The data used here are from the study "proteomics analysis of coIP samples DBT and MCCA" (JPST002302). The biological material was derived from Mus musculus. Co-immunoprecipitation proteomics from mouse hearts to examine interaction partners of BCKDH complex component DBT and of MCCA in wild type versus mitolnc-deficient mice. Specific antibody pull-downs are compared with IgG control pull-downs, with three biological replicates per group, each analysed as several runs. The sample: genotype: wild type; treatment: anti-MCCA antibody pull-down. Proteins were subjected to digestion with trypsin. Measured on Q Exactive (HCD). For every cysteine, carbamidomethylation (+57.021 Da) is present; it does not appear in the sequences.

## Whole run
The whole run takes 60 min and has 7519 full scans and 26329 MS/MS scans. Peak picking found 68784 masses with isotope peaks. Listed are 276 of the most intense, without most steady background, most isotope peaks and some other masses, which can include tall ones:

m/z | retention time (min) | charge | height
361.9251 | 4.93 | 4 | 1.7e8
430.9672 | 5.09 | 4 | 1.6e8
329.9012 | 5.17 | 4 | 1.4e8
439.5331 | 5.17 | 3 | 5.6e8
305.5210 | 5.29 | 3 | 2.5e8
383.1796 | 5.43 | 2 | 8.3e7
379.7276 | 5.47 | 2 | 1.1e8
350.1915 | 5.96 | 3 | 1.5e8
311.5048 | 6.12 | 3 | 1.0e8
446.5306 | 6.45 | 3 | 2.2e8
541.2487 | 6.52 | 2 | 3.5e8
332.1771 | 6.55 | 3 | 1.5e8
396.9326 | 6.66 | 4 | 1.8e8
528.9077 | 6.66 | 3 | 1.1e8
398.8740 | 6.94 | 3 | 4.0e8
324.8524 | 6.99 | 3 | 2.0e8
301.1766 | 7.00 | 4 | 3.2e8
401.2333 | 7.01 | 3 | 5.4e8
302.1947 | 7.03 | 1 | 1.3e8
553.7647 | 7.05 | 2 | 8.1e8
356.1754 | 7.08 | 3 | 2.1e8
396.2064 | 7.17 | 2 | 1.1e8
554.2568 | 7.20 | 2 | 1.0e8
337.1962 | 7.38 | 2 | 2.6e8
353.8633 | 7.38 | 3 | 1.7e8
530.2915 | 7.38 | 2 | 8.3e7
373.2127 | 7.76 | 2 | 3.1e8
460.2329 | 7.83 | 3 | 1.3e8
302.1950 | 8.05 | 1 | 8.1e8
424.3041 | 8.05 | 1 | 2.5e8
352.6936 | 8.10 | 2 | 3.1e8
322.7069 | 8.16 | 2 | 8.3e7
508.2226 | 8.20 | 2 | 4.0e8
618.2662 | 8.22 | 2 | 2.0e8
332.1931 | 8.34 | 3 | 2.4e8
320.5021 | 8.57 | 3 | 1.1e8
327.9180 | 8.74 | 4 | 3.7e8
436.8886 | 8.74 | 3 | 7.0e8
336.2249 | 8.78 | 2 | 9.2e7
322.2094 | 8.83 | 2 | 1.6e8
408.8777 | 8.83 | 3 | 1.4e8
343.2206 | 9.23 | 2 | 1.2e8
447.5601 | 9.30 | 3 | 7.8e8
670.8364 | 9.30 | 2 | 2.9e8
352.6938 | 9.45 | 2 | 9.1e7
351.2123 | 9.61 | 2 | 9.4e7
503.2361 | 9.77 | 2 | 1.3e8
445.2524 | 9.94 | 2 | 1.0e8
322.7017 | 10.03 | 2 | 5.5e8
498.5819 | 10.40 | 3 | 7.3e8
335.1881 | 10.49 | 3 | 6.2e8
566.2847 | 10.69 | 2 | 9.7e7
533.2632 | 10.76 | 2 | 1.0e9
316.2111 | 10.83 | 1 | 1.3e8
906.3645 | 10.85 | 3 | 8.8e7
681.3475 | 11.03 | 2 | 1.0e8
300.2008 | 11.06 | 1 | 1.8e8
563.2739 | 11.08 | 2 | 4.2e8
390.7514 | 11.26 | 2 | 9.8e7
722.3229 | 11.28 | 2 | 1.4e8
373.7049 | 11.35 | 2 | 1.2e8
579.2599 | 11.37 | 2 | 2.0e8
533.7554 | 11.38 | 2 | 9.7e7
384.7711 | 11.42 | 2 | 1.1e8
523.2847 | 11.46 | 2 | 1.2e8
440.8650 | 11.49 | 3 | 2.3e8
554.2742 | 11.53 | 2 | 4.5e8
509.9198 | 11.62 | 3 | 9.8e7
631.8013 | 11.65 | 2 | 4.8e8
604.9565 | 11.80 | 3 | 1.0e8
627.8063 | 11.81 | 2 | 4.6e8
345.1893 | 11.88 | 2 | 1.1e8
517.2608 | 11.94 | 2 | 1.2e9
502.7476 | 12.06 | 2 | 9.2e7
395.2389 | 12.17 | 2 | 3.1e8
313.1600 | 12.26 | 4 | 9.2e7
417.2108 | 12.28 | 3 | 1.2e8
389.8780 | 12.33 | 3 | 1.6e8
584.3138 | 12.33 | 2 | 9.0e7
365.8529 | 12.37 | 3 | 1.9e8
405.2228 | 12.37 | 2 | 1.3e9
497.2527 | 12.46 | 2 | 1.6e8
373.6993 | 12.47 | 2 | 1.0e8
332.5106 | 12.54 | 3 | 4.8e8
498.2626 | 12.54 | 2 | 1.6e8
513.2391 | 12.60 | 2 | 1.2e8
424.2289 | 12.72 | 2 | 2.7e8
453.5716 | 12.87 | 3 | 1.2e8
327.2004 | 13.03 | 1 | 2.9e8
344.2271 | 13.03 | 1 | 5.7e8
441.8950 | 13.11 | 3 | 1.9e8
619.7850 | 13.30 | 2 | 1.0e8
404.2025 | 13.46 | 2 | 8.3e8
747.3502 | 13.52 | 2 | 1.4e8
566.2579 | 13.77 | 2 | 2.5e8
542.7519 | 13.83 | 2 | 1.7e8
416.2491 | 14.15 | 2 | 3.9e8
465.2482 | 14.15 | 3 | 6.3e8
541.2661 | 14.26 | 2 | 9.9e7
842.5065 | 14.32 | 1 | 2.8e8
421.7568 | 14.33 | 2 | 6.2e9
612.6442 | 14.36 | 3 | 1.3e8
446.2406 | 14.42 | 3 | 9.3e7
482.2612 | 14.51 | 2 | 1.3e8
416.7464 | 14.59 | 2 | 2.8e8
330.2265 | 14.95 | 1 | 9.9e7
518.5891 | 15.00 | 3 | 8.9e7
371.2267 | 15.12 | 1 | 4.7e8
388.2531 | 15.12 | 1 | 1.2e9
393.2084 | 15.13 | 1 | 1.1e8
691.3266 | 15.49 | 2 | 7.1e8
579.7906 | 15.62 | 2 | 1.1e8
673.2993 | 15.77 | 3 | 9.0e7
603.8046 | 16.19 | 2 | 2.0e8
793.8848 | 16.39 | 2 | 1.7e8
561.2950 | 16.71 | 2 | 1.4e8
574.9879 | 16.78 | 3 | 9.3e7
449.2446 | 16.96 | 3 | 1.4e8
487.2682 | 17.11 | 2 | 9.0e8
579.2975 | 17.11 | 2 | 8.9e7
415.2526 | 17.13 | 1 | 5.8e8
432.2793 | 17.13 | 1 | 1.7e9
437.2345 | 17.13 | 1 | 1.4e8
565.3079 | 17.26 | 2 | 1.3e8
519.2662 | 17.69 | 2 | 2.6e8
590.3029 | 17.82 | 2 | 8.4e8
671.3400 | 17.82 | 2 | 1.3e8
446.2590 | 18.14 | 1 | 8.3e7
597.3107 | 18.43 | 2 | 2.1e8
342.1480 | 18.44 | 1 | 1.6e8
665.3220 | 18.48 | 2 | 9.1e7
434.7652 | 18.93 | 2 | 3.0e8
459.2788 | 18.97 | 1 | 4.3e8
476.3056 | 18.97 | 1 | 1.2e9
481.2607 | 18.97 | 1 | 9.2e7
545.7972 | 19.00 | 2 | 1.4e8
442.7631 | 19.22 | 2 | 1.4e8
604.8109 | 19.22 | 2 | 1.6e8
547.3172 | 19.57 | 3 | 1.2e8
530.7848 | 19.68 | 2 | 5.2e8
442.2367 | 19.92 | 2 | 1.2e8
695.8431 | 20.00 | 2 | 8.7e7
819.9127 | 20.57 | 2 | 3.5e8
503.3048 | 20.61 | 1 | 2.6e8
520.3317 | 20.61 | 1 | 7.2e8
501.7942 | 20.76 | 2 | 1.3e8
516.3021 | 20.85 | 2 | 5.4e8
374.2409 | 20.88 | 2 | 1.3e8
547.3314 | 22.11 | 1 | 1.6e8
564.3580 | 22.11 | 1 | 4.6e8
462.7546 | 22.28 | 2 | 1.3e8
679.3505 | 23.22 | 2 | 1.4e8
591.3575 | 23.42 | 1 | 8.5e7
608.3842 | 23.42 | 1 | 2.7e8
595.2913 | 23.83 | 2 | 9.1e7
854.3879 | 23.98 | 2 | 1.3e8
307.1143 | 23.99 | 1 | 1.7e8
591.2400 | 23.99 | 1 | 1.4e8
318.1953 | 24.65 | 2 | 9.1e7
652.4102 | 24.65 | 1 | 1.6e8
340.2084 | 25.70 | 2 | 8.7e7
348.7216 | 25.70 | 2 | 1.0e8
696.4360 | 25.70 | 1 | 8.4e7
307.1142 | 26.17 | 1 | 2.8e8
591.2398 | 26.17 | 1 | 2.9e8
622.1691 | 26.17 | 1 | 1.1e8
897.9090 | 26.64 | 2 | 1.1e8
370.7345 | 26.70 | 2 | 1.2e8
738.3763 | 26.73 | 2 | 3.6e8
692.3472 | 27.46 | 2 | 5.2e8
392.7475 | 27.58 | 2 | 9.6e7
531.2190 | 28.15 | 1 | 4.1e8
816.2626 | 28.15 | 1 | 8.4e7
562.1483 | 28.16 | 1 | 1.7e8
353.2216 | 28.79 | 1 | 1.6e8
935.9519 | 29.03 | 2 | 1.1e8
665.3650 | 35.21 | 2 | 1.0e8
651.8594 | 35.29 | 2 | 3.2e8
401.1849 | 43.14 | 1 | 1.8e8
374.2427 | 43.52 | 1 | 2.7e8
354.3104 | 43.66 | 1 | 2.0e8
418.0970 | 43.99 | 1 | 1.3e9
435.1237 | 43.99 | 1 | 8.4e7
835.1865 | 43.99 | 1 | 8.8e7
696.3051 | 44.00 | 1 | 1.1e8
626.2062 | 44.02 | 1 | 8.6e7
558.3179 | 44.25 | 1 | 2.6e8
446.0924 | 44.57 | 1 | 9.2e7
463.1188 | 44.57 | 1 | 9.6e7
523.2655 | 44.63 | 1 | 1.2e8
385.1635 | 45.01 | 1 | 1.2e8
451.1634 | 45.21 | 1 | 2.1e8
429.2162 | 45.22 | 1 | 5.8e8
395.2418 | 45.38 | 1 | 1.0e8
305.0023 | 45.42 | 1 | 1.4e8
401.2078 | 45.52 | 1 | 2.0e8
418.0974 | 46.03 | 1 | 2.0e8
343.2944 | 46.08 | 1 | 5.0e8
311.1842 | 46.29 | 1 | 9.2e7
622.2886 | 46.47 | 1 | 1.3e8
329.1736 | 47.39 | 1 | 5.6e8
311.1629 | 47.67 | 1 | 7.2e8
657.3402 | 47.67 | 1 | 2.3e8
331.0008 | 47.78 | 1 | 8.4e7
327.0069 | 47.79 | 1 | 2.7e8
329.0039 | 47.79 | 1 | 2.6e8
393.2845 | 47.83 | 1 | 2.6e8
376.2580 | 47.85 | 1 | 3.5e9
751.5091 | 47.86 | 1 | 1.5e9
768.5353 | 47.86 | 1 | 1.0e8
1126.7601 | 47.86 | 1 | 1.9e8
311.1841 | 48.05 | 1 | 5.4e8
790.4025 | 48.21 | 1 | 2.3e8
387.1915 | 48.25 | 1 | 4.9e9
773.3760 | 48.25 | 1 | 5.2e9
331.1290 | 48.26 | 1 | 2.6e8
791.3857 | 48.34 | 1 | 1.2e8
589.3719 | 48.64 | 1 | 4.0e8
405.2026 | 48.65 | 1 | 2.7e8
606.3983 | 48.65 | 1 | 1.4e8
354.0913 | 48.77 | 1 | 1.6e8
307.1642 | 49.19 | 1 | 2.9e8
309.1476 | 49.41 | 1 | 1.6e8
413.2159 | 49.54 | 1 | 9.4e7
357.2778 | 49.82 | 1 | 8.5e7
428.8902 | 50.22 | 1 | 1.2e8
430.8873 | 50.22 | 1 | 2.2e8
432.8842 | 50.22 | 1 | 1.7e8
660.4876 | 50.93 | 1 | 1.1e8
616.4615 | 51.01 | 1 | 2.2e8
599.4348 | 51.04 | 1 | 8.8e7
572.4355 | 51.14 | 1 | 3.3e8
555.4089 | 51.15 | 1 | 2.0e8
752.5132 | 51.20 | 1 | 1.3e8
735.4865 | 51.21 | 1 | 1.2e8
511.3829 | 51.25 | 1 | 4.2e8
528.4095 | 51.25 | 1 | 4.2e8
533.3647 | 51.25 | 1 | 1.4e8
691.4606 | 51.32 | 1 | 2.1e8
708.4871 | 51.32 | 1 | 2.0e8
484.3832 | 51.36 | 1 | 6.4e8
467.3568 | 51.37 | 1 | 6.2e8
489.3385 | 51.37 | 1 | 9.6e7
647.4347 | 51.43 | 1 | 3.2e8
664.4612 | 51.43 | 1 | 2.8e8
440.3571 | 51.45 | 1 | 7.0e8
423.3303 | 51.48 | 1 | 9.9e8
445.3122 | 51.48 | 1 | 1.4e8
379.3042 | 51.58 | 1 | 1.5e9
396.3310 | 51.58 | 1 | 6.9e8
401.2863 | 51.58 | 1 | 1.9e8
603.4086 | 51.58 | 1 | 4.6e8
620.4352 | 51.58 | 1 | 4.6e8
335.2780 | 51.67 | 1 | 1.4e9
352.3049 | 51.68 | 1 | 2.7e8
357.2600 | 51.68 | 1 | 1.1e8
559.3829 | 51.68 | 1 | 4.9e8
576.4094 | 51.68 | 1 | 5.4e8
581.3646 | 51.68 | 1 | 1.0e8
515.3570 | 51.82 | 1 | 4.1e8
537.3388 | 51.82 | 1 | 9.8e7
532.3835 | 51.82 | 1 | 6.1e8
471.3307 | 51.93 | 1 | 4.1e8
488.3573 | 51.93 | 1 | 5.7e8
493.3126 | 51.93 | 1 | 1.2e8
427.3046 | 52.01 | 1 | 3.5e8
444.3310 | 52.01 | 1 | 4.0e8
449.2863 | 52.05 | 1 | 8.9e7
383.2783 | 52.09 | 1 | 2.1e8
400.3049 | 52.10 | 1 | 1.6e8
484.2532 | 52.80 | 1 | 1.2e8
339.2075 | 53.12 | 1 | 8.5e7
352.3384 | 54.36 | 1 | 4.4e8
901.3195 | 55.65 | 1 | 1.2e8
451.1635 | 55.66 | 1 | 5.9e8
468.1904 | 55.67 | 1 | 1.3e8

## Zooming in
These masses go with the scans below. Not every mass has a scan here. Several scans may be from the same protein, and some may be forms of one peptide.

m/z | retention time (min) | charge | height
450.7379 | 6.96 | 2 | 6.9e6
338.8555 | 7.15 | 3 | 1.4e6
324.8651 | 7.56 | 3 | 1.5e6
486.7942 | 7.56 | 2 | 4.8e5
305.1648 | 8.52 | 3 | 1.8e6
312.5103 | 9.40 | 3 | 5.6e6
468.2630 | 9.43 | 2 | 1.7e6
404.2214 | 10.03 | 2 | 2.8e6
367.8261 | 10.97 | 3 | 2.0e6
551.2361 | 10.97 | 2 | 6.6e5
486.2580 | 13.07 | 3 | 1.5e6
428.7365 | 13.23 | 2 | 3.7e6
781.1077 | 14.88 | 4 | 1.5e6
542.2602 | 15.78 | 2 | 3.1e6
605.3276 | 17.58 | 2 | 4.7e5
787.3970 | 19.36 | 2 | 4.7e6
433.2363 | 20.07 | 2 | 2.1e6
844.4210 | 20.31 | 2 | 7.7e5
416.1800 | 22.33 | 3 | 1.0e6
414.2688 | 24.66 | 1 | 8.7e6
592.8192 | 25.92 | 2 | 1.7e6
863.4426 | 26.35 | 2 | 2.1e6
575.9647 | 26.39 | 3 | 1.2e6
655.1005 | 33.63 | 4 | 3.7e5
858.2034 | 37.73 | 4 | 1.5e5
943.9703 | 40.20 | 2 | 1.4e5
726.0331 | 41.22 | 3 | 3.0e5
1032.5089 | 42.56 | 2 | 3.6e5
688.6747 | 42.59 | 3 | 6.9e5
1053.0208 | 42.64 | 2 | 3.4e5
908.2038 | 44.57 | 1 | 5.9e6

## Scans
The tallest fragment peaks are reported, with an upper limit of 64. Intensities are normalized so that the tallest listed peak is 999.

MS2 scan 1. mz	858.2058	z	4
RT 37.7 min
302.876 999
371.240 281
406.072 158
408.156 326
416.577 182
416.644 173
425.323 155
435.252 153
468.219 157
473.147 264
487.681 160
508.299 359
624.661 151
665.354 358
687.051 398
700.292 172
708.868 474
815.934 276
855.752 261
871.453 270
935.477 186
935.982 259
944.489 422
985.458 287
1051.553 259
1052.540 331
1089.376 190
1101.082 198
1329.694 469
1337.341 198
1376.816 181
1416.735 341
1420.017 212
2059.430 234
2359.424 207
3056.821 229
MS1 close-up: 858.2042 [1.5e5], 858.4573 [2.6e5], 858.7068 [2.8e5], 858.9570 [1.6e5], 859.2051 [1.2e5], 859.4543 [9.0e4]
Peptide call: VVSGSGTQEASILVTIQQ[Deamidated]TLSPSHSQSVVHPVR
How sure: 45%
Not ruled out: VVSGSGTQEASILVTIQ[Deamidated]QTLSPSHSQSVVHPVR (confidence 45%)
Protein: Basement membrane-specific heparan sulfate proteoglycan core protein (Hspg2, E9PZ16)
Ions assigned (first sequence):
y3	371.24
y4	508.30
y12++	665.35
y13++	708.87
y15++	815.93
y16-H2O++	871.45
y17-H2O++	935.48
y17-NH3++	935.98
y17++	944.49
b11-H2O	985.46
y19++	1051.55
y20++	1101.08
y12	1329.69
y13	1416.74

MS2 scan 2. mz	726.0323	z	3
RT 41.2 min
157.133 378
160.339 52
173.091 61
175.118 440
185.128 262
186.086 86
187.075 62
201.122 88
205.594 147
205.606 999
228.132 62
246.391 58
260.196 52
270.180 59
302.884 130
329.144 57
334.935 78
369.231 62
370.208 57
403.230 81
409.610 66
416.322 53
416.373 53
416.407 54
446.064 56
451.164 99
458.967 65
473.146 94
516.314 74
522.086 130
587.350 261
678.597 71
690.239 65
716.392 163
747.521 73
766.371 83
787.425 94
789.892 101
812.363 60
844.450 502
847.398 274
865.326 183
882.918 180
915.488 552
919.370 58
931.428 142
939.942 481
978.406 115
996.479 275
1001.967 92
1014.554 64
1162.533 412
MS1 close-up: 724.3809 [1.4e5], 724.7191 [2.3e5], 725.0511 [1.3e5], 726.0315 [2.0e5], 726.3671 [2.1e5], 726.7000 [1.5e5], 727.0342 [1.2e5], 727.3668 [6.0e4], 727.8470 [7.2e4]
Peptide call: ALINADELANDVAGAEALLDR, carrying a sodium ion in place of a proton (+21.982 Da) at an undetermined site
How sure: 90%
Protein: Spectrin alpha chain, non-erythrocytic 1 (Sptan1, P16546)
Ions assigned:
a2	157.13
y1	175.12
b2	185.13
int. NA	186.09
int. IN	228.13
int. NDV	329.14
y3	403.23
y4	516.31
y5	587.35
y6	716.39
y7	787.43
y15++	789.89
y8	844.45
y16++	847.40
y17++	882.92
y9	915.49
y18-NH3++	931.43
y18++	939.94
y19++	996.48
y10	1014.55
b11	1162.53

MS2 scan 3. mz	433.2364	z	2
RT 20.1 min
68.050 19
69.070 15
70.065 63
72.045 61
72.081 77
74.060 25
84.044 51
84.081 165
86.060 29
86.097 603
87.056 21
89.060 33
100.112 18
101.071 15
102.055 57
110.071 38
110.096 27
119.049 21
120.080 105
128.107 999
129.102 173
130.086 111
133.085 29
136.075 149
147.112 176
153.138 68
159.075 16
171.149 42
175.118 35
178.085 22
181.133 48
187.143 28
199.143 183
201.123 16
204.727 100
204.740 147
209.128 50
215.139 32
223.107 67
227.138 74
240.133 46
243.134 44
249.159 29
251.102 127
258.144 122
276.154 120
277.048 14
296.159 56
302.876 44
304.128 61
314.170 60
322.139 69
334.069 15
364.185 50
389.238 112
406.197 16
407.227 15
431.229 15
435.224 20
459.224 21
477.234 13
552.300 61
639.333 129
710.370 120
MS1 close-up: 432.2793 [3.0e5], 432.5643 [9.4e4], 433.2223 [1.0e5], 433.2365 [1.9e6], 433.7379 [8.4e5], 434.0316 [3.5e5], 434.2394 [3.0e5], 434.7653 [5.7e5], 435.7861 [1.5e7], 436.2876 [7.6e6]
Peptide call: ALEYIEK
How sure: 95%
Protein: Secretogranin-2 (Scg2, Q03517)
Ions assigned:
E-H2O immonium	84.04
K-NH3 immonium	84.08
L/I immonium	86.10
E immonium	102.06
y1-H2O	129.10
y1-NH3	130.09
Y immonium	136.08
y1	147.11
y2-H2O	258.14
y2	276.15
b3-H2O	296.16
b3	314.17
y3	389.24
int. LEY	406.20
b4-H2O	459.22
b4	477.23
y4	552.30

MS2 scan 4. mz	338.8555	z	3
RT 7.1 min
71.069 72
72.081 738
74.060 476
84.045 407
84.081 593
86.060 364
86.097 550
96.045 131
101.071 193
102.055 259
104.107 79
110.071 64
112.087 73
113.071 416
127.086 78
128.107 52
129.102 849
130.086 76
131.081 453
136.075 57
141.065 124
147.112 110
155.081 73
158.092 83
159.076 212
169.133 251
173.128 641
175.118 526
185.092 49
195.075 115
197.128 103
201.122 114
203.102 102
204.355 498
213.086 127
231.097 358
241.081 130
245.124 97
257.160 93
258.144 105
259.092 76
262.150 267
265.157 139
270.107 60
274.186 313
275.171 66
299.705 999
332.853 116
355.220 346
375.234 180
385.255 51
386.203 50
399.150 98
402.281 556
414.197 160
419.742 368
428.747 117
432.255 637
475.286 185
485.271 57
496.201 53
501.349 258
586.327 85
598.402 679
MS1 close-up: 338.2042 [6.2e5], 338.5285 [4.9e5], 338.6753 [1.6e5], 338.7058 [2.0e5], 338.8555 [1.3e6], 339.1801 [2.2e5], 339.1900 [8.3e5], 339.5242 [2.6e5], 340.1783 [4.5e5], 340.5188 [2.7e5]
Peptide call: GTEEPVKVR
How sure: 99%
Protein: Filamin-C (Flnc, Q8VHX6)
Ions assigned:
V immonium	72.08
T immonium	74.06
E-H2O immonium	84.05
K-NH3 immonium	84.08
E immonium	102.06
R-NH3 immonium	112.09
a2	131.08
b2-H2O	141.07
y1-NH3	158.09
b2	159.08
y1	175.12
y2-NH3	257.16
b3-H2O	270.11
y2	274.19
y5++	299.71
p-H2O+++	332.85
y6-H2O++	355.22
y3-NH3	385.26
b4-H2O	399.15
y3	402.28
y7-H2O++	419.74
y7++	428.75
b5-H2O	496.20
y4	501.35
y5	598.40

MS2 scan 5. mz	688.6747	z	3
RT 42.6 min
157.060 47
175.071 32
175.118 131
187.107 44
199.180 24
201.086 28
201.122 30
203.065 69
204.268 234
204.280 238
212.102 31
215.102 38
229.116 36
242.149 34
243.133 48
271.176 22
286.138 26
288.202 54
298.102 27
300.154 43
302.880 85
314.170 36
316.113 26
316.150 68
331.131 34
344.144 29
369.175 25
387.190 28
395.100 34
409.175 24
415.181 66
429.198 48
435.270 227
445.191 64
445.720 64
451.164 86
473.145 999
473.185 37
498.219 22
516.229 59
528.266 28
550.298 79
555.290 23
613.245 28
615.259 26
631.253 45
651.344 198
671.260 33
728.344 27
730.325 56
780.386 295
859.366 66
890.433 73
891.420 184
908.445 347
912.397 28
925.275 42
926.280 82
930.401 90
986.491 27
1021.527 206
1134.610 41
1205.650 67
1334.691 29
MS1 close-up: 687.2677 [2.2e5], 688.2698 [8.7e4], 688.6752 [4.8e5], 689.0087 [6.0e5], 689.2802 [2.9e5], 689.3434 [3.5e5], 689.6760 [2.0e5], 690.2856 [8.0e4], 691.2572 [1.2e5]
Peptide call: SDLEAN[Deamidated]VEALIQETDFLR
How sure: 99%
Ions assigned:
a2	175.07
y1	175.12
int. N[Deamidated]V-CO	187.11
int. EA	201.09
int. DL-CO	201.12
b2	203.07
int. N[Deamidated]V	215.10
int. DL	229.12
int. IQ	242.15
int. LE	243.13
y2-NH3	271.18
int. AN[Deamidated]V	286.14
y2	288.20
int. EAN[Deamidated]-H2O	298.10
int. VEA	300.15
int. LEA	314.17
int. EAN[Deamidated]	316.11
b3	316.15
int. N[Deamidated]VE	344.14
int. EAN[Deamidated]V	415.18
int. DLEA	429.20
y3	435.27
b4	445.19
y7-H2O++	445.72
b5-H2O	498.22
b5	516.23
y4	550.30
b6-H2O	613.25
b6	631.25
y5	651.34
b7	730.33
y6	780.39
b8	859.37
y7-H2O	890.43
y7-NH3	891.42
y7	908.45
b9-H2O	912.40
b9	930.40
y8	1021.53
y9	1134.61
y10	1205.65
y11	1334.69

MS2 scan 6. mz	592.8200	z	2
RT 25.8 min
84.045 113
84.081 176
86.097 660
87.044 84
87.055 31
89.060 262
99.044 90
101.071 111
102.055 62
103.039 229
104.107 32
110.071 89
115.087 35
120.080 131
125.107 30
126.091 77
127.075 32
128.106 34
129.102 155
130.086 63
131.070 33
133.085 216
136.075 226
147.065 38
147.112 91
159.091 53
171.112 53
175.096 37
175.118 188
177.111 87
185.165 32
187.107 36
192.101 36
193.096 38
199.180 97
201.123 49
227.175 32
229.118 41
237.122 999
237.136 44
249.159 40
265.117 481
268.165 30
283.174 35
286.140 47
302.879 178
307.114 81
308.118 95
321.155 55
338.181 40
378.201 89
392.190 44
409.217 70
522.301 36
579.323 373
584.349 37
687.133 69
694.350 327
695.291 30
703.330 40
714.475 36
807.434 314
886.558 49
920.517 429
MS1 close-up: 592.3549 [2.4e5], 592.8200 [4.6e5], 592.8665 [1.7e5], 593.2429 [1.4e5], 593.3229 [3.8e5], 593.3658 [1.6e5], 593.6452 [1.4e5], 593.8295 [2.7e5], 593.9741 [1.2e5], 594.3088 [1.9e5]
Peptide call: TYLLDGIAYR
How sure: 99%
Protein: a variant or close relative of Spectrin alpha chain, non-erythrocytic 1 (Sptan1, P16546)
Ions assigned:
L/I immonium	86.10
Y immonium	136.08
int. GI	171.11
y1	175.12
int. LL-CO	199.18
int. LD-CO	201.12
int. LL	227.18
int. LD	229.12
a2	237.12
b2	265.12
int. LDG	286.14
y2-NH3	321.16
y2	338.18
b3	378.20
y3-NH3	392.19
y3	409.22
y4	522.30
y5	579.32
y6	694.35
y7	807.43
y8	920.52

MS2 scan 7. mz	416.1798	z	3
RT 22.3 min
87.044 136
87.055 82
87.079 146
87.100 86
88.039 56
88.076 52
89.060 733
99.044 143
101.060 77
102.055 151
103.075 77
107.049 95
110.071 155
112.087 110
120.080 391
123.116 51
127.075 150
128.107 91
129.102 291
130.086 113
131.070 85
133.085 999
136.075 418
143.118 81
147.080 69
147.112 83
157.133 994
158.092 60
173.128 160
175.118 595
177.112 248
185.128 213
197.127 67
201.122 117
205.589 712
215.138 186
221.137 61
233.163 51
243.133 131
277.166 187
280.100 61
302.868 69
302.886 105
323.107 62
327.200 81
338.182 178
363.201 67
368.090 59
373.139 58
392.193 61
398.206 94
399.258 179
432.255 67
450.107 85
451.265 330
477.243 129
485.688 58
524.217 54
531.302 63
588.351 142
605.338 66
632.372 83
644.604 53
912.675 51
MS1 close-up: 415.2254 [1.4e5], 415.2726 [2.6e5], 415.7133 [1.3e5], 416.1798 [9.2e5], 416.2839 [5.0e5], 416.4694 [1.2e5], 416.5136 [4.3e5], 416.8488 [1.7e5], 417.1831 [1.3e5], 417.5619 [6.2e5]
Peptide call: none found

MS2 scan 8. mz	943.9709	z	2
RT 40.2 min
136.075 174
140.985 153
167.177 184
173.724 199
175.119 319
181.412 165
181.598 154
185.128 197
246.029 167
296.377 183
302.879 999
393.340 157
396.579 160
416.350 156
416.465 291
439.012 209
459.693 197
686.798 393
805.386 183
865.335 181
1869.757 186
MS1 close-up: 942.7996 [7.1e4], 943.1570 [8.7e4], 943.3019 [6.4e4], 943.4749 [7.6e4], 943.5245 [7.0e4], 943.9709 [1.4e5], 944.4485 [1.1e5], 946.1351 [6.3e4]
Peptide call: not identified

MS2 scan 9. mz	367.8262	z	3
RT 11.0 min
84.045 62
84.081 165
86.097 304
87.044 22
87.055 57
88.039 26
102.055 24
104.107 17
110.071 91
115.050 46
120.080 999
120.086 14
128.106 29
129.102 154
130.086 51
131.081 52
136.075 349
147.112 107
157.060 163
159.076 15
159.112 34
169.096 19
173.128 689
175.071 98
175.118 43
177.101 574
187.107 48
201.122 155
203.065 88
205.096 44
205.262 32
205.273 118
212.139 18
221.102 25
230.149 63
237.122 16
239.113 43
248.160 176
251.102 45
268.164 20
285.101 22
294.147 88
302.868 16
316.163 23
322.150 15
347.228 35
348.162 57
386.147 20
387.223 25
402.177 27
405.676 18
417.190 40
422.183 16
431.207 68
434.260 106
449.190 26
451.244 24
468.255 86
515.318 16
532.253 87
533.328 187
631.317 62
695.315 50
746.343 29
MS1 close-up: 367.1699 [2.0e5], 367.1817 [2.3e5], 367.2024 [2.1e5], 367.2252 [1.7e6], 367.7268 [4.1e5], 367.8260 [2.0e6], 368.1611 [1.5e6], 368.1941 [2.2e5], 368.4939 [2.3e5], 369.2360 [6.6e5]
Peptide call: GFSDYTHM[Oxidation]K
How sure: 99%
Protein: Nebulette (Nebl, B7ZCI2)
Ions assigned:
K-NH3 immonium	84.08
D immonium	88.04
H immonium	110.07
F immonium	120.08
y1-H2O	129.10
y1-NH3	130.09
Y immonium	136.08
y1	147.11
int. SD-CO	175.07
a2	177.10
int. SD	203.07
b2	205.10
int. TH-H2O	221.10
y2-CH4SO	230.15
int. TH	239.11
int. HM[Oxidation]	285.10
y2	294.15
y5-CH4SO++	316.16
y5++	348.16
int. THM[Oxidation]	386.15
int. YTH	402.18
y6++	405.68
y7-CH4SO++	417.19
y3	431.21
y7++	449.19
y4-CH4SO	468.26
y4	532.25
y5-CH4SO	631.32
y5	695.32
y6-CH4SO	746.34

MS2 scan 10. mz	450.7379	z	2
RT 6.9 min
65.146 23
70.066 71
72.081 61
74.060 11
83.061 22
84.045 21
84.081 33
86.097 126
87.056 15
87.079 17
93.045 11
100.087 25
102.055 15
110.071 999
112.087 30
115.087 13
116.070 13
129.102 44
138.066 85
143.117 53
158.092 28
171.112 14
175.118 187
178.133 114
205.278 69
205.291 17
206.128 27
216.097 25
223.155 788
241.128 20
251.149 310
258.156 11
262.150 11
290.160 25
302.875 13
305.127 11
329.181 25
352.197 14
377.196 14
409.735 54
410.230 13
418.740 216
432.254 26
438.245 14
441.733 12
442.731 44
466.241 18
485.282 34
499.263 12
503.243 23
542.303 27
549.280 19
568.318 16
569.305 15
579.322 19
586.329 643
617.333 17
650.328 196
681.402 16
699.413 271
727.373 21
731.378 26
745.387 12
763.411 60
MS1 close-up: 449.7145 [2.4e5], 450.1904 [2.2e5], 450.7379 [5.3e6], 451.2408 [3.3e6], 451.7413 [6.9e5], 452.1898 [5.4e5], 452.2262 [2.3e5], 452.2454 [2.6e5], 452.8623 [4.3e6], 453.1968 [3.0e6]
Peptide call: HITNLM[Oxidation]R
How sure: 99%
Protein: Nebulette (Nebl, B7ZCI2)
Ions assigned:
T immonium	74.06
L/I immonium	86.10
N immonium	87.06
H immonium	110.07
R-NH3 immonium	112.09
y1-NH3	158.09
y1	175.12
int. TN	216.10
a2	223.16
b2	251.15
y2-CH4SO	258.16
y2-NH3	305.13
int. ITN	329.18
b3	352.20
p-CH4SO++	418.74
a4	438.25
p-H2O++	441.73
b4	466.24
y4-CH4SO	485.28
y4	549.28
b5	579.32
y5-CH4SO	586.33
y5	650.33
y6-CH4SO	699.41
y6	763.41

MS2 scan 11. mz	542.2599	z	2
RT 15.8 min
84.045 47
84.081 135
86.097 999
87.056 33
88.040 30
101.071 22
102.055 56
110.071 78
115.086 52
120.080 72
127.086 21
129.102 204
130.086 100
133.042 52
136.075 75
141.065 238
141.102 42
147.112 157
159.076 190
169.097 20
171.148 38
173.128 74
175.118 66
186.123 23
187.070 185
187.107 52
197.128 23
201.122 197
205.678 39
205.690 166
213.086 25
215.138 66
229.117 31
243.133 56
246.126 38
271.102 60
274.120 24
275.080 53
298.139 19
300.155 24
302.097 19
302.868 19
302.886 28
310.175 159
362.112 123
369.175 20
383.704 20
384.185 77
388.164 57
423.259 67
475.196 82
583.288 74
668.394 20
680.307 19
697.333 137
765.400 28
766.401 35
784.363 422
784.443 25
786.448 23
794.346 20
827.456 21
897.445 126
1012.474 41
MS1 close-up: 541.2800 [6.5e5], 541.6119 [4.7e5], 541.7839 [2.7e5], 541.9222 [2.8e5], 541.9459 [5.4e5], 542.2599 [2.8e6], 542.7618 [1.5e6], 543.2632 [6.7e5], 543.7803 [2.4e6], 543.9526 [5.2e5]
Peptide call: ADLSNCLYK
How sure: 99%
Protein: Nebulette (Nebl, B7ZCI2)
Ions assigned:
K-NH3 immonium	84.08
L/I immonium	86.10
N immonium	87.06
D immonium	88.04
y1-H2O	129.10
y1-NH3	130.09
C(cam) immonium	133.04
Y immonium	136.08
y1	147.11
a2	159.08
int. LS-CO	173.13
b2	187.07
int. LS	201.12
int. DL	229.12
int. CL-CO	246.13
int. CL	274.12
int. NC	275.08
b3	300.16
y2	310.18
int. SNC	362.11
b4-H2O	369.18
int. NCL	388.16
y3	423.26
int. LSNC	475.20
y4	583.29
y5-NH3	680.31
y5	697.33
y6	784.36
y7	897.45
y8	1012.47

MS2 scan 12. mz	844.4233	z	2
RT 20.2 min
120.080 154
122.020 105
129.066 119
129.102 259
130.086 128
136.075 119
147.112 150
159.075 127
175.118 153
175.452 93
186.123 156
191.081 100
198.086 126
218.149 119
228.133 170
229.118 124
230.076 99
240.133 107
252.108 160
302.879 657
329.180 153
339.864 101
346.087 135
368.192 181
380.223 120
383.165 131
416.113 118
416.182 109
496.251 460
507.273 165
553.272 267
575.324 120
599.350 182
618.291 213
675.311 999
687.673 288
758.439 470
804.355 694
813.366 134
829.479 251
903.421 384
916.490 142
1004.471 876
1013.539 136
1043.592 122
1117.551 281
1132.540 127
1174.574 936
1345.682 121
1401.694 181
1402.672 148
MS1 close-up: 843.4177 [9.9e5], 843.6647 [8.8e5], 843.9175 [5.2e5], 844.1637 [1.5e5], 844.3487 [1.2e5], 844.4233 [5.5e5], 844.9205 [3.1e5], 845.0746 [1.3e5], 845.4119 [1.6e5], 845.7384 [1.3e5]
Peptide call: GAGTGGLGLTVEGPCE[Methyl]AK
How sure: 85%
Protein: Filamin-C (Flnc, Q8VHX6) (or a close relative)
Ions assigned:
b2	129.07
y1-H2O	129.10
y1-NH3	130.09
y1	147.11
int. GT	159.08
y2	218.15
int. GGL	228.13
int. VE	229.12
int. TGGL	329.18
b6-H2O	383.17
b7-H2O	496.25
b8-H2O	553.27
y5	618.29
y6	675.31
y7	804.36
y8	903.42
y9	1004.47
y10	1117.55
y11	1174.57
y14	1401.69

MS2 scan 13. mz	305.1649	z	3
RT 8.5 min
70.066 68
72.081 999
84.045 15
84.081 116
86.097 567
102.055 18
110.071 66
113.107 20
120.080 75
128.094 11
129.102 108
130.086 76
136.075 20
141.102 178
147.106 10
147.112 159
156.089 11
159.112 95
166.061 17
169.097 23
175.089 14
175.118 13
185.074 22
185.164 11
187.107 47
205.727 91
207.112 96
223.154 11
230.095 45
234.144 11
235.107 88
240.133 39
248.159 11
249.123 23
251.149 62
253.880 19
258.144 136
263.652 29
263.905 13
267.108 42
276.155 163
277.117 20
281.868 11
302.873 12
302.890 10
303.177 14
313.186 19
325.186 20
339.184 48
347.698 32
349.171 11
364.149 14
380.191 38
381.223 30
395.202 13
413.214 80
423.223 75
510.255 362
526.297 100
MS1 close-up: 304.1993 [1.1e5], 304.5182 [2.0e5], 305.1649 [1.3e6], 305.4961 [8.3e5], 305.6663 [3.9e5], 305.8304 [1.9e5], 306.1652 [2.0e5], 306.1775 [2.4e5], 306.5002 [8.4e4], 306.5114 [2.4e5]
Peptide call: KKM[Oxidation]SFEK
How sure: 90%
Not ruled out: EKEIHEK picked at isotope +1 (confidence 5%)
Protein: N(alpha)-acetyltransferase 20, NatB catalytic subunit (Naa20, G5E8X4)
Ions assigned (first sequence):
E-H2O immonium	84.05
K-NH3 immonium	84.08
E immonium	102.06
F immonium	120.08
b2++	129.10
y1-NH3	130.09
y1	147.11
y2-H2O	258.14
y2	276.16
int. SFE	364.15
y3	423.22
y4	510.26

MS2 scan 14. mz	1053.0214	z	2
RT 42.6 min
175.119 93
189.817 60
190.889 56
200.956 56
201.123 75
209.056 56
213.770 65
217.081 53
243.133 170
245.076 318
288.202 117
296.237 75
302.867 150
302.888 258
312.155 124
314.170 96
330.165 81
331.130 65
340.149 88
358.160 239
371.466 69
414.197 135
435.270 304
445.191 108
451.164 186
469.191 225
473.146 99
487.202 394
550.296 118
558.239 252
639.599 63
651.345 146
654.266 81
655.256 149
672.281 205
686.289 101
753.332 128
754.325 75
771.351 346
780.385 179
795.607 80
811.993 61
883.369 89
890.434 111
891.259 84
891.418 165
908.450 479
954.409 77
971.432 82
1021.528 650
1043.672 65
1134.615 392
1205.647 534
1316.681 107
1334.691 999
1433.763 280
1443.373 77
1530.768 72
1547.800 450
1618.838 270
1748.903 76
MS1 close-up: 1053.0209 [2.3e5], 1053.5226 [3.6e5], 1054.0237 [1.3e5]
Peptide call: [Acetyl]-SDLEANVEALIQETDFLR
How sure: 45%
Ions assigned:
y1	175.12
a2	217.08
int. LE	243.13
b2	245.08
y2	288.20
int. LEA	314.17
a3	330.17
b3-H2O	340.15
b3	358.16
int. EANV	414.20
y3	435.27
b4-H2O	469.19
b4	487.20
y4	550.30
b5	558.24
y5	651.35
b6-H2O	654.27
b6-NH3	655.26
b6	672.28
b7-H2O	753.33
b7-NH3	754.33
b7	771.35
y6	780.39
b8-NH3	883.37
y7-H2O	890.43
y7-NH3	891.42
y7	908.45
b9-NH3	954.41
b9	971.43
y8	1021.53
y9	1134.62
y10	1205.65
y11-H2O	1316.68
y11	1334.69
y12	1433.76
y13-NH3	1530.77
y13	1547.80
y14	1618.84

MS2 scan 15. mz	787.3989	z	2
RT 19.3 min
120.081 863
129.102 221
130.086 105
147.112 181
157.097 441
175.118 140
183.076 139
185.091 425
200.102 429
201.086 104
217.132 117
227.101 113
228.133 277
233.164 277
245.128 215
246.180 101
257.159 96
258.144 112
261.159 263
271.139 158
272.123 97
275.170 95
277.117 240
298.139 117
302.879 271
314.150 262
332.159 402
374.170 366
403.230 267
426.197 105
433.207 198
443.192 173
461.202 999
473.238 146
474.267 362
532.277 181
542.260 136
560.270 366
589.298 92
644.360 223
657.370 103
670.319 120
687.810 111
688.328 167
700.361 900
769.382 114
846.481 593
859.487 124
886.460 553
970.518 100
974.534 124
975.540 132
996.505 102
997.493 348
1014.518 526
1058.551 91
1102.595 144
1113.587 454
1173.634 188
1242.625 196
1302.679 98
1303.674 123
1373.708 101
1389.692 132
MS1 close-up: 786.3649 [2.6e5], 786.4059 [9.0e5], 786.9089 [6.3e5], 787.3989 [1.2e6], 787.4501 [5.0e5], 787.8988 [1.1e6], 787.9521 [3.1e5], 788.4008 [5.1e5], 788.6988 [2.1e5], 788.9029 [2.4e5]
Peptide call: SPFEVQVSPEAGAQK
How sure: 99%
Protein: Filamin-C (Flnc, Q8VHX6)
Ions assigned:
F immonium	120.08
y1-H2O	129.10
y1-NH3	130.09
y1	147.11
a2	157.10
int. EA-H2O	183.08
b2	185.09
int. AQ	200.10
int. EA	201.09
int. PF-CO	217.13
int. PE	227.10
int. VQ	228.13
int. PF	245.13
y2-H2O	257.16
y2-NH3	258.14
y2	275.17
int. FE	277.12
int. PEA	298.14
b3-H2O	314.15
b3	332.16
int. PFE	374.17
y4	403.23
int. PEAGA	426.20
a4	433.21
b4-H2O	443.19
b4	461.20
int. PFEV	473.24
y5	474.27
a5	532.28
b5-H2O	542.26
b5	560.27
b6-H2O	670.32
b6	688.33
y7	700.36
b7-H2O	769.38
y9	886.46
y10-H2O	996.51
y10-NH3	997.49
y10	1014.52
y11	1113.59
y12	1242.63
y13	1389.69

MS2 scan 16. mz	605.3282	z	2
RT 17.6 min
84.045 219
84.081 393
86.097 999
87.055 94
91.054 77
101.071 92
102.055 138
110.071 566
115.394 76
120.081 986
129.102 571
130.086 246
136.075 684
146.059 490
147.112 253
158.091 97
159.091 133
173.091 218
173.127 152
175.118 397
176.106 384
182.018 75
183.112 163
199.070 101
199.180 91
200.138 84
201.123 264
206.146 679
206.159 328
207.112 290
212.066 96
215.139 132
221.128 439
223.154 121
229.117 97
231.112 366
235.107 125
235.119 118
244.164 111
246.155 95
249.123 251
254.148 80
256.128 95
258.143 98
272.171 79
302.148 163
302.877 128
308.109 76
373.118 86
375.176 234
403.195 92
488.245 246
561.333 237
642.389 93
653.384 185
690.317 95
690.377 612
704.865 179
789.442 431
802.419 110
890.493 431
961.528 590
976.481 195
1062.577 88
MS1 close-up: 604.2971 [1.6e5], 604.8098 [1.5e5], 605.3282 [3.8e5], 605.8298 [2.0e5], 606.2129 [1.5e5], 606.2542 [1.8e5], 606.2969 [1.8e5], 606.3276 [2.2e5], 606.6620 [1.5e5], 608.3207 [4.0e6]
Peptide call: FTATVETTIAR
How sure: 99%
Protein: LIM and calponin homology domains-containing protein 1 (Limch1, Q3UH68)
Ions assigned:
E-H2O immonium	84.05
L/I immonium	86.10
E immonium	102.06
F immonium	120.08
y1-NH3	158.09
y1	175.12
a2	221.13
b2-H2O	231.11
y2	246.16
b2	249.12
b3-H2O	302.15
b4-H2O	403.20
y5	561.33
y6	690.38
y7	789.44
y8	890.49
y9	961.53
y10	1062.58

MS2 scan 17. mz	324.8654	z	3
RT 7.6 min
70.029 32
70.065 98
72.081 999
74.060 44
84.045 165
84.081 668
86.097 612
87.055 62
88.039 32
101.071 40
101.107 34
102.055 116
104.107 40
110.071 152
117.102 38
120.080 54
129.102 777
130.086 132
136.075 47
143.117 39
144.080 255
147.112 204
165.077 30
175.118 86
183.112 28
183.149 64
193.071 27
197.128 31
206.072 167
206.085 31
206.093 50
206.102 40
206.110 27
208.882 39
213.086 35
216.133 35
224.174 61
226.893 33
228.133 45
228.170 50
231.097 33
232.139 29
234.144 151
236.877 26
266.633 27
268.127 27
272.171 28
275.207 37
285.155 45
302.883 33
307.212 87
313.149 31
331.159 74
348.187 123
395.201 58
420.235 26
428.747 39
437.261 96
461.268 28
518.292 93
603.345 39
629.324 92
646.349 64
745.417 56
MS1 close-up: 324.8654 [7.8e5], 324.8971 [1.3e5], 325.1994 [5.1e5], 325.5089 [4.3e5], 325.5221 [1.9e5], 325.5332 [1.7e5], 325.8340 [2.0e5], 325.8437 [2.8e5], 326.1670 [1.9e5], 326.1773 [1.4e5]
Peptide call: VKVQGLNSK
How sure: 99%
Protein: Filamin-C (Flnc, Q8VHX6)
Ions assigned:
V immonium	72.08
y1++	74.06
Q-NH3 immonium	84.05
K-NH3 immonium	84.08
L/I immonium	86.10
N immonium	87.06
Q immonium	101.07
K immonium	101.11
y1-H2O	129.10
y1-NH3	130.09
y1	147.11
y2-H2O	216.13
int. VQ	228.13
b2	228.17
y2	234.14
int. VQG	285.16
y3-NH3	331.16
y3	348.19
y8-NH3++	428.75
y8++	437.26
y4	461.27
y5	518.29
y6-NH3	629.32
y6	646.35
y7	745.42

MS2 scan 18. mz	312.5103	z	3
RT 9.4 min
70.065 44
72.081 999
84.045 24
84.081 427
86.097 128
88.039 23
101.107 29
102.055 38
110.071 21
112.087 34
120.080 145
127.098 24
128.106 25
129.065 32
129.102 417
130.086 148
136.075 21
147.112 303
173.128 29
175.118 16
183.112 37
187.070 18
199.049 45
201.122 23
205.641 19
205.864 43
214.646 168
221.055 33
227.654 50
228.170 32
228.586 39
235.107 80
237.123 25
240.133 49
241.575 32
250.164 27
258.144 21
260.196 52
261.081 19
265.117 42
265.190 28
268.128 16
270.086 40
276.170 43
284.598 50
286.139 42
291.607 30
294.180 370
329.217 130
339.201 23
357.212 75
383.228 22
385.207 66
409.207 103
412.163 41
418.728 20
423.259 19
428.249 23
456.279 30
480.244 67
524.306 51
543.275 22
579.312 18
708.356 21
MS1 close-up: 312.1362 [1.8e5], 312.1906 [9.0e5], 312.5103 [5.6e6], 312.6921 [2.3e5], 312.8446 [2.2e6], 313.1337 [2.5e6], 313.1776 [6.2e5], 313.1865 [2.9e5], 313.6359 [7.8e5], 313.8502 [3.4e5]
Peptide call: VKEVADFK
How sure: 99%
Protein: Filamin-C (Flnc, Q8VHX6)
Ions assigned:
V immonium	72.08
E-H2O immonium	84.05
K-NH3 immonium	84.08
D immonium	88.04
K immonium	101.11
E immonium	102.06
F immonium	120.08
y1-H2O	129.10
y1-NH3	130.09
y1	147.11
int. AD	187.07
b2	228.17
int. KE-H2O	240.13
int. KE	258.14
y2-H2O	276.17
int. VAD	286.14
y2	294.18
a3	329.22
b3-H2O	339.20
b3	357.21
y3	409.21
y7++	418.73
int. KEVA	428.25
b4	456.28
y4	480.24
y5	579.31
y6	708.36

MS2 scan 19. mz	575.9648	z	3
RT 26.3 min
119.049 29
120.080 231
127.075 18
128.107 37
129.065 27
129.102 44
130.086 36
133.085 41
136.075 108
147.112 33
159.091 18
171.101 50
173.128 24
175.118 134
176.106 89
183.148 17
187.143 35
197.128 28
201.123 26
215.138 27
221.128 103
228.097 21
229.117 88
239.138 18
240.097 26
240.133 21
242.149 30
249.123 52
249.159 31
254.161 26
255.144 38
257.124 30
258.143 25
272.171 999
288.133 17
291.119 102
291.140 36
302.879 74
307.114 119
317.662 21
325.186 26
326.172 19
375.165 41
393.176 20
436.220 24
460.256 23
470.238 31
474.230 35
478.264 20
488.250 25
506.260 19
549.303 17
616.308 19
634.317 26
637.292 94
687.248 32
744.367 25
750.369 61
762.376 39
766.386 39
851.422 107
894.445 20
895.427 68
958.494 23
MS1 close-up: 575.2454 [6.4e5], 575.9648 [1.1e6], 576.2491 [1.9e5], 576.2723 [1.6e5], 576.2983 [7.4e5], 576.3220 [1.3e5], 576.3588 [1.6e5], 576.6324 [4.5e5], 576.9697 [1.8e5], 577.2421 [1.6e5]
Peptide call: FTGSIQQLTIYSDPR
How sure: 99%
Protein: Collagen alpha-1(XV) chain (Col15a1, O35206)
Ions assigned:
F immonium	120.08
Y immonium	136.08
int. SI-CO	173.13
y1	175.12
int. LT-CO	187.14
int. LT-H2O	197.13
int. SI	201.12
int. LT	215.14
a2	221.13
int. GSI-H2O	240.13
int. IQ	242.15
b2	249.12
y2-H2O	254.16
y2-NH3	255.14
int. QQ	257.12
int. GSI	258.14
y2	272.17
b3-H2O	288.13
b4-H2O	375.17
b4	393.18
y4	474.23
a5	478.26
b5-H2O	488.25
b5	506.26
b6-H2O	616.31
b6	634.32
y5	637.29
b7-H2O	744.37
y6	750.37
b7	762.38
y7	851.42
b9-H2O	958.49

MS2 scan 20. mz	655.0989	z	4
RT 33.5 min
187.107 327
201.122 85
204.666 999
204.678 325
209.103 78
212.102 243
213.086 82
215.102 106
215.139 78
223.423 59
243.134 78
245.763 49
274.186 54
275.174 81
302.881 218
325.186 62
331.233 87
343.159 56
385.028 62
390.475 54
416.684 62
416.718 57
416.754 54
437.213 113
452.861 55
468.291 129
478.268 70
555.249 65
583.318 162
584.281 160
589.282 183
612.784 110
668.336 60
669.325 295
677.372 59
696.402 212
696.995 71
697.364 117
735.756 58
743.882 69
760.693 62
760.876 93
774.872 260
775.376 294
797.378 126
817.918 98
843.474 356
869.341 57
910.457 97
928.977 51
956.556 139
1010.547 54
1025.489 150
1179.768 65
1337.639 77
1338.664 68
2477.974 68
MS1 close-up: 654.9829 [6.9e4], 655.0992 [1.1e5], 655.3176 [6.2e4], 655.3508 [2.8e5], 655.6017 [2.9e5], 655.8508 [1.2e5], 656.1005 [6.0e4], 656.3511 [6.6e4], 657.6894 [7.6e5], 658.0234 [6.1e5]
Peptide call: DVQAM[Oxidation]HKPVSDLPNLLFLDHALK
How sure: 99%
Protein: Nebulette (Nebl, B7ZCI2)
Ions assigned:
a2	187.11
b2	215.10
int. LPN	325.19
y3	331.23
b3	343.16
int. LDHA	437.21
y4	468.29
y5	583.32
b11++	612.78
b12++	669.33
y6	696.40
b14++	774.87
b14++ isotope	775.38
y7	843.47
y8	956.56
b12	1337.64

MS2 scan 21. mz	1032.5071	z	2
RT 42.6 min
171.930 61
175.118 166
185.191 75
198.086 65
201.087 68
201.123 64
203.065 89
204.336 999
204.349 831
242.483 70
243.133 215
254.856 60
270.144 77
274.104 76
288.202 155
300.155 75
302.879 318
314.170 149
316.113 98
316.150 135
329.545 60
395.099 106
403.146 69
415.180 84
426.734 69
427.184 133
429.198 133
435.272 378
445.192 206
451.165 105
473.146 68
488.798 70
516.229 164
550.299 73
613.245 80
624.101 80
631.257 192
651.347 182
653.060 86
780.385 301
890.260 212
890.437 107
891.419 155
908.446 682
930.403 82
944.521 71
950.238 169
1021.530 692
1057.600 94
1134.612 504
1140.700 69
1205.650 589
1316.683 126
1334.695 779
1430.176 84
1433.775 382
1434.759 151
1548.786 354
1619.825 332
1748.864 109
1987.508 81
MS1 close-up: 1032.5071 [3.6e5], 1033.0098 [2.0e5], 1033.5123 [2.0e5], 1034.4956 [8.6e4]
Same neutral mass as scan 5, in a different charge state and at about the same time. The peaks in common include that scan's y4, y5, y6, y7, y8, y9, y10 and y11.
Peptide call: SDLEAN[Deamidated]VEALIQETDFLR
How sure: 99%
Ions assigned:
y1	175.12
int. EA	201.09
b2	203.07
int. LE	243.13
y2	288.20
int. VEA	300.16
int. LEA	314.17
int. EAN[Deamidated]	316.11
b3	316.15
int. EAN[Deamidated]V	415.18
b4-H2O	427.18
int. DLEA	429.20
y3	435.27
b4	445.19
b5	516.23
y4	550.30
b6-H2O	613.25
b6	631.26
y5	651.35
y6	780.39
y7-H2O	890.44
y7-NH3	891.42
y7	908.45
b9	930.40
y8	1021.53
y9	1134.61
y10	1205.65
y11-H2O	1316.68
y11	1334.70
y12	1433.78
y13	1548.79
y14	1619.83
y15	1748.86

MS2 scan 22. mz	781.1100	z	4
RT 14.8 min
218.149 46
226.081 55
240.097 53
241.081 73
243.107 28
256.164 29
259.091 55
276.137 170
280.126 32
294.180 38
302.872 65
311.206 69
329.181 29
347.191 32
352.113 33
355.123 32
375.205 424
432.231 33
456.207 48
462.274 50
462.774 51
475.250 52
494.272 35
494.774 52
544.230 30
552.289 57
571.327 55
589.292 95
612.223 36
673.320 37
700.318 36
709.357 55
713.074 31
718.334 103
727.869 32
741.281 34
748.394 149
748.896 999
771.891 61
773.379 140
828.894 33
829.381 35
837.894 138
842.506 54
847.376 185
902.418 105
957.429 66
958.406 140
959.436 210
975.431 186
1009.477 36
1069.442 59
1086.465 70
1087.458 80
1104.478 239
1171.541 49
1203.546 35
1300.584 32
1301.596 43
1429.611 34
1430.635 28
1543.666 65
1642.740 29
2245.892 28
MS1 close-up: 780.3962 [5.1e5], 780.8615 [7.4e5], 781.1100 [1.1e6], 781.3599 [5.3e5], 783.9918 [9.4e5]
Peptide call: M[Oxidation]KVPVSGDVKEETEEENVEQEENQEAK picked at isotope +1
How sure: 98%
Protein: Nebulette (Nebl, B7ZCI2)
Ions assigned:
y2	218.15
int. EE-H2O	241.08
int. NQ	243.11
int. EE	259.09
b2	276.14
b3-CH4SO	311.21
y3-H2O	329.18
y3	347.19
b3	375.21
int. PVSGD	456.21
y4	475.25
y9-NH3++	544.23
b5	571.33
y5	589.29
y6-H2O	700.32
y6	718.33
b14++	773.38
b15-H2O++	828.89
b15++	837.89
y7	847.38
b16++	902.42
y8-H2O	957.43
y8-NH3	958.41
b17++	959.44
y8	975.43
y9-H2O	1086.47
y9-NH3	1087.46
y9	1104.48
y10	1203.55
y12-NH3	1429.61

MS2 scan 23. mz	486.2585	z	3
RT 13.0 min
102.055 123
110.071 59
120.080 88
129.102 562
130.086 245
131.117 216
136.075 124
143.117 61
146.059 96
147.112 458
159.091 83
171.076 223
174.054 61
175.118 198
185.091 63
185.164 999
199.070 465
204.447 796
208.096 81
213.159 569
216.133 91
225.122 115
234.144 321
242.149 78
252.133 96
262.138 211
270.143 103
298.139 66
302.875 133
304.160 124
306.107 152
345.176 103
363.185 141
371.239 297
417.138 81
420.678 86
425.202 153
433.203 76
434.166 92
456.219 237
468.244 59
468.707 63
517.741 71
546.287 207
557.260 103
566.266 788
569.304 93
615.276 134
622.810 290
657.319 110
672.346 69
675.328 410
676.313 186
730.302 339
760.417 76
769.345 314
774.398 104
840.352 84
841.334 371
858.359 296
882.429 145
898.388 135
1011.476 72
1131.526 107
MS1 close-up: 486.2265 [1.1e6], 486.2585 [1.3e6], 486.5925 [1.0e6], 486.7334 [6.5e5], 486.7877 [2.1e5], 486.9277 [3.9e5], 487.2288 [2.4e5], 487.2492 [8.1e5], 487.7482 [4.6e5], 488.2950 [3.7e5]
Peptide call: LVIPSRDPTDESK
How sure: 99%
Protein: Tensin-1 (Tns1, E9Q0S6)
Ions assigned:
E immonium	102.06
y1-H2O	129.10
y1-NH3	130.09
y1	147.11
a2	185.16
b2	213.16
y2-H2O	216.13
y2	234.14
y3-H2O	345.18
y3	363.19
int. PSRD	456.22
y9++	517.74
y10-H2O++	557.26
y10++	566.27
y11++	622.81
y12++	672.35
y6	676.31
y10	1131.53

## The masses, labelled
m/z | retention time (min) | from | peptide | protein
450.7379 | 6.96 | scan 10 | HITNLM[Oxidation]R | Nebl
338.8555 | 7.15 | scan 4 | GTEEPVKVR | Flnc
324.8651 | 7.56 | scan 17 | VKVQGLNSK | Flnc
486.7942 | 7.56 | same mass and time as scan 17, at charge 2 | VKVQGLNSK | Flnc
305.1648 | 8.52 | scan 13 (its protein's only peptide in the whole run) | KKM[Oxidation]SFEK | Naa20 (rests on one peptide)
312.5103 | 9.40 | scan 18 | VKEVADFK | Flnc
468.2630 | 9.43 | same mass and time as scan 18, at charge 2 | VKEVADFK | Flnc
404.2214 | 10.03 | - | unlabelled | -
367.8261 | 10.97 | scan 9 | GFSDYTHM[Oxidation]K | Nebl
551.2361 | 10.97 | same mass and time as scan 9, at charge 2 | GFSDYTHM[Oxidation]K | Nebl
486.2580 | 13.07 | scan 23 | LVIPSRDPTDESK | Tns1
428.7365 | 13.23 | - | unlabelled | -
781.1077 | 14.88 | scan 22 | M[Oxidation]KVPVSGDVKEETEEENVEQEENQEAK picked at isotope +1 | Nebl
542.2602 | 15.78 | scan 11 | ADLSNCLYK | Nebl
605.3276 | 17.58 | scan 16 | FTATVETTIAR | Limch1
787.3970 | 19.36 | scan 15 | SPFEVQVSPEAGAQK | Flnc
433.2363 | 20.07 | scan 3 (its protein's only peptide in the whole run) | ALEYIEK | Scg2 (rests on one peptide)
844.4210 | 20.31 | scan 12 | GAGTGGLGLTVEGPCE[Methyl]AK | Flnc (or a close relative)
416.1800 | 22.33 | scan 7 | unlabelled | -
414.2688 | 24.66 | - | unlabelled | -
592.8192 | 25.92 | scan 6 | TYLLDGIAYR | a variant or close relative of Sptan1
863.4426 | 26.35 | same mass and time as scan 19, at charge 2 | FTGSIQQLTIYSDPR | Col15a1
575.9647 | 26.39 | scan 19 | FTGSIQQLTIYSDPR | Col15a1
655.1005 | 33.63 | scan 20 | DVQAM[Oxidation]HKPVSDLPNLLFLDHALK | Nebl
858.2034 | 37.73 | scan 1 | VVSGSGTQEASILVTIQQ[Deamidated]TLSPSHSQSVVHPVR (site uncertain) | Hspg2
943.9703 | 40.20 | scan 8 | unlabelled | -
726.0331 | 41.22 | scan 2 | ALINADELANDVAGAEALLDR + a sodium ion in place of a proton (+21.982 Da) (site open) | Sptan1
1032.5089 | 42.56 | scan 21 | SDLEAN[Deamidated]VEALIQETDFLR | -
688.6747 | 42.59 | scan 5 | SDLEAN[Deamidated]VEALIQETDFLR | -
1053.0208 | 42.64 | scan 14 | [Acetyl]-SDLEANVEALIQETDFLR (only a guess) | -
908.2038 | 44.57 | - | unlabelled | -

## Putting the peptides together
- Scans 2 and 6: 2 peptides of Spectrin alpha chain, non-erythrocytic 1 (Sptan1, P16546) or of its close relatives.
- Scans 4, 12, 15, 17 and 18: 5 peptides of Filamin-C (Flnc, Q8VHX6). These scans cover residues 492-499, 519-527, 560-574, 970-978 and 1090-1107 of its 2726 residues. 1 of the peptides could also come from a close relative.
- Scans 9, 10, 11, 20 and 22: 5 peptides of Nebulette (Nebl, B7ZCI2). These scans cover residues 1-27, 95-103, 135-143, 272-294 and 402-408 of its 1014 residues.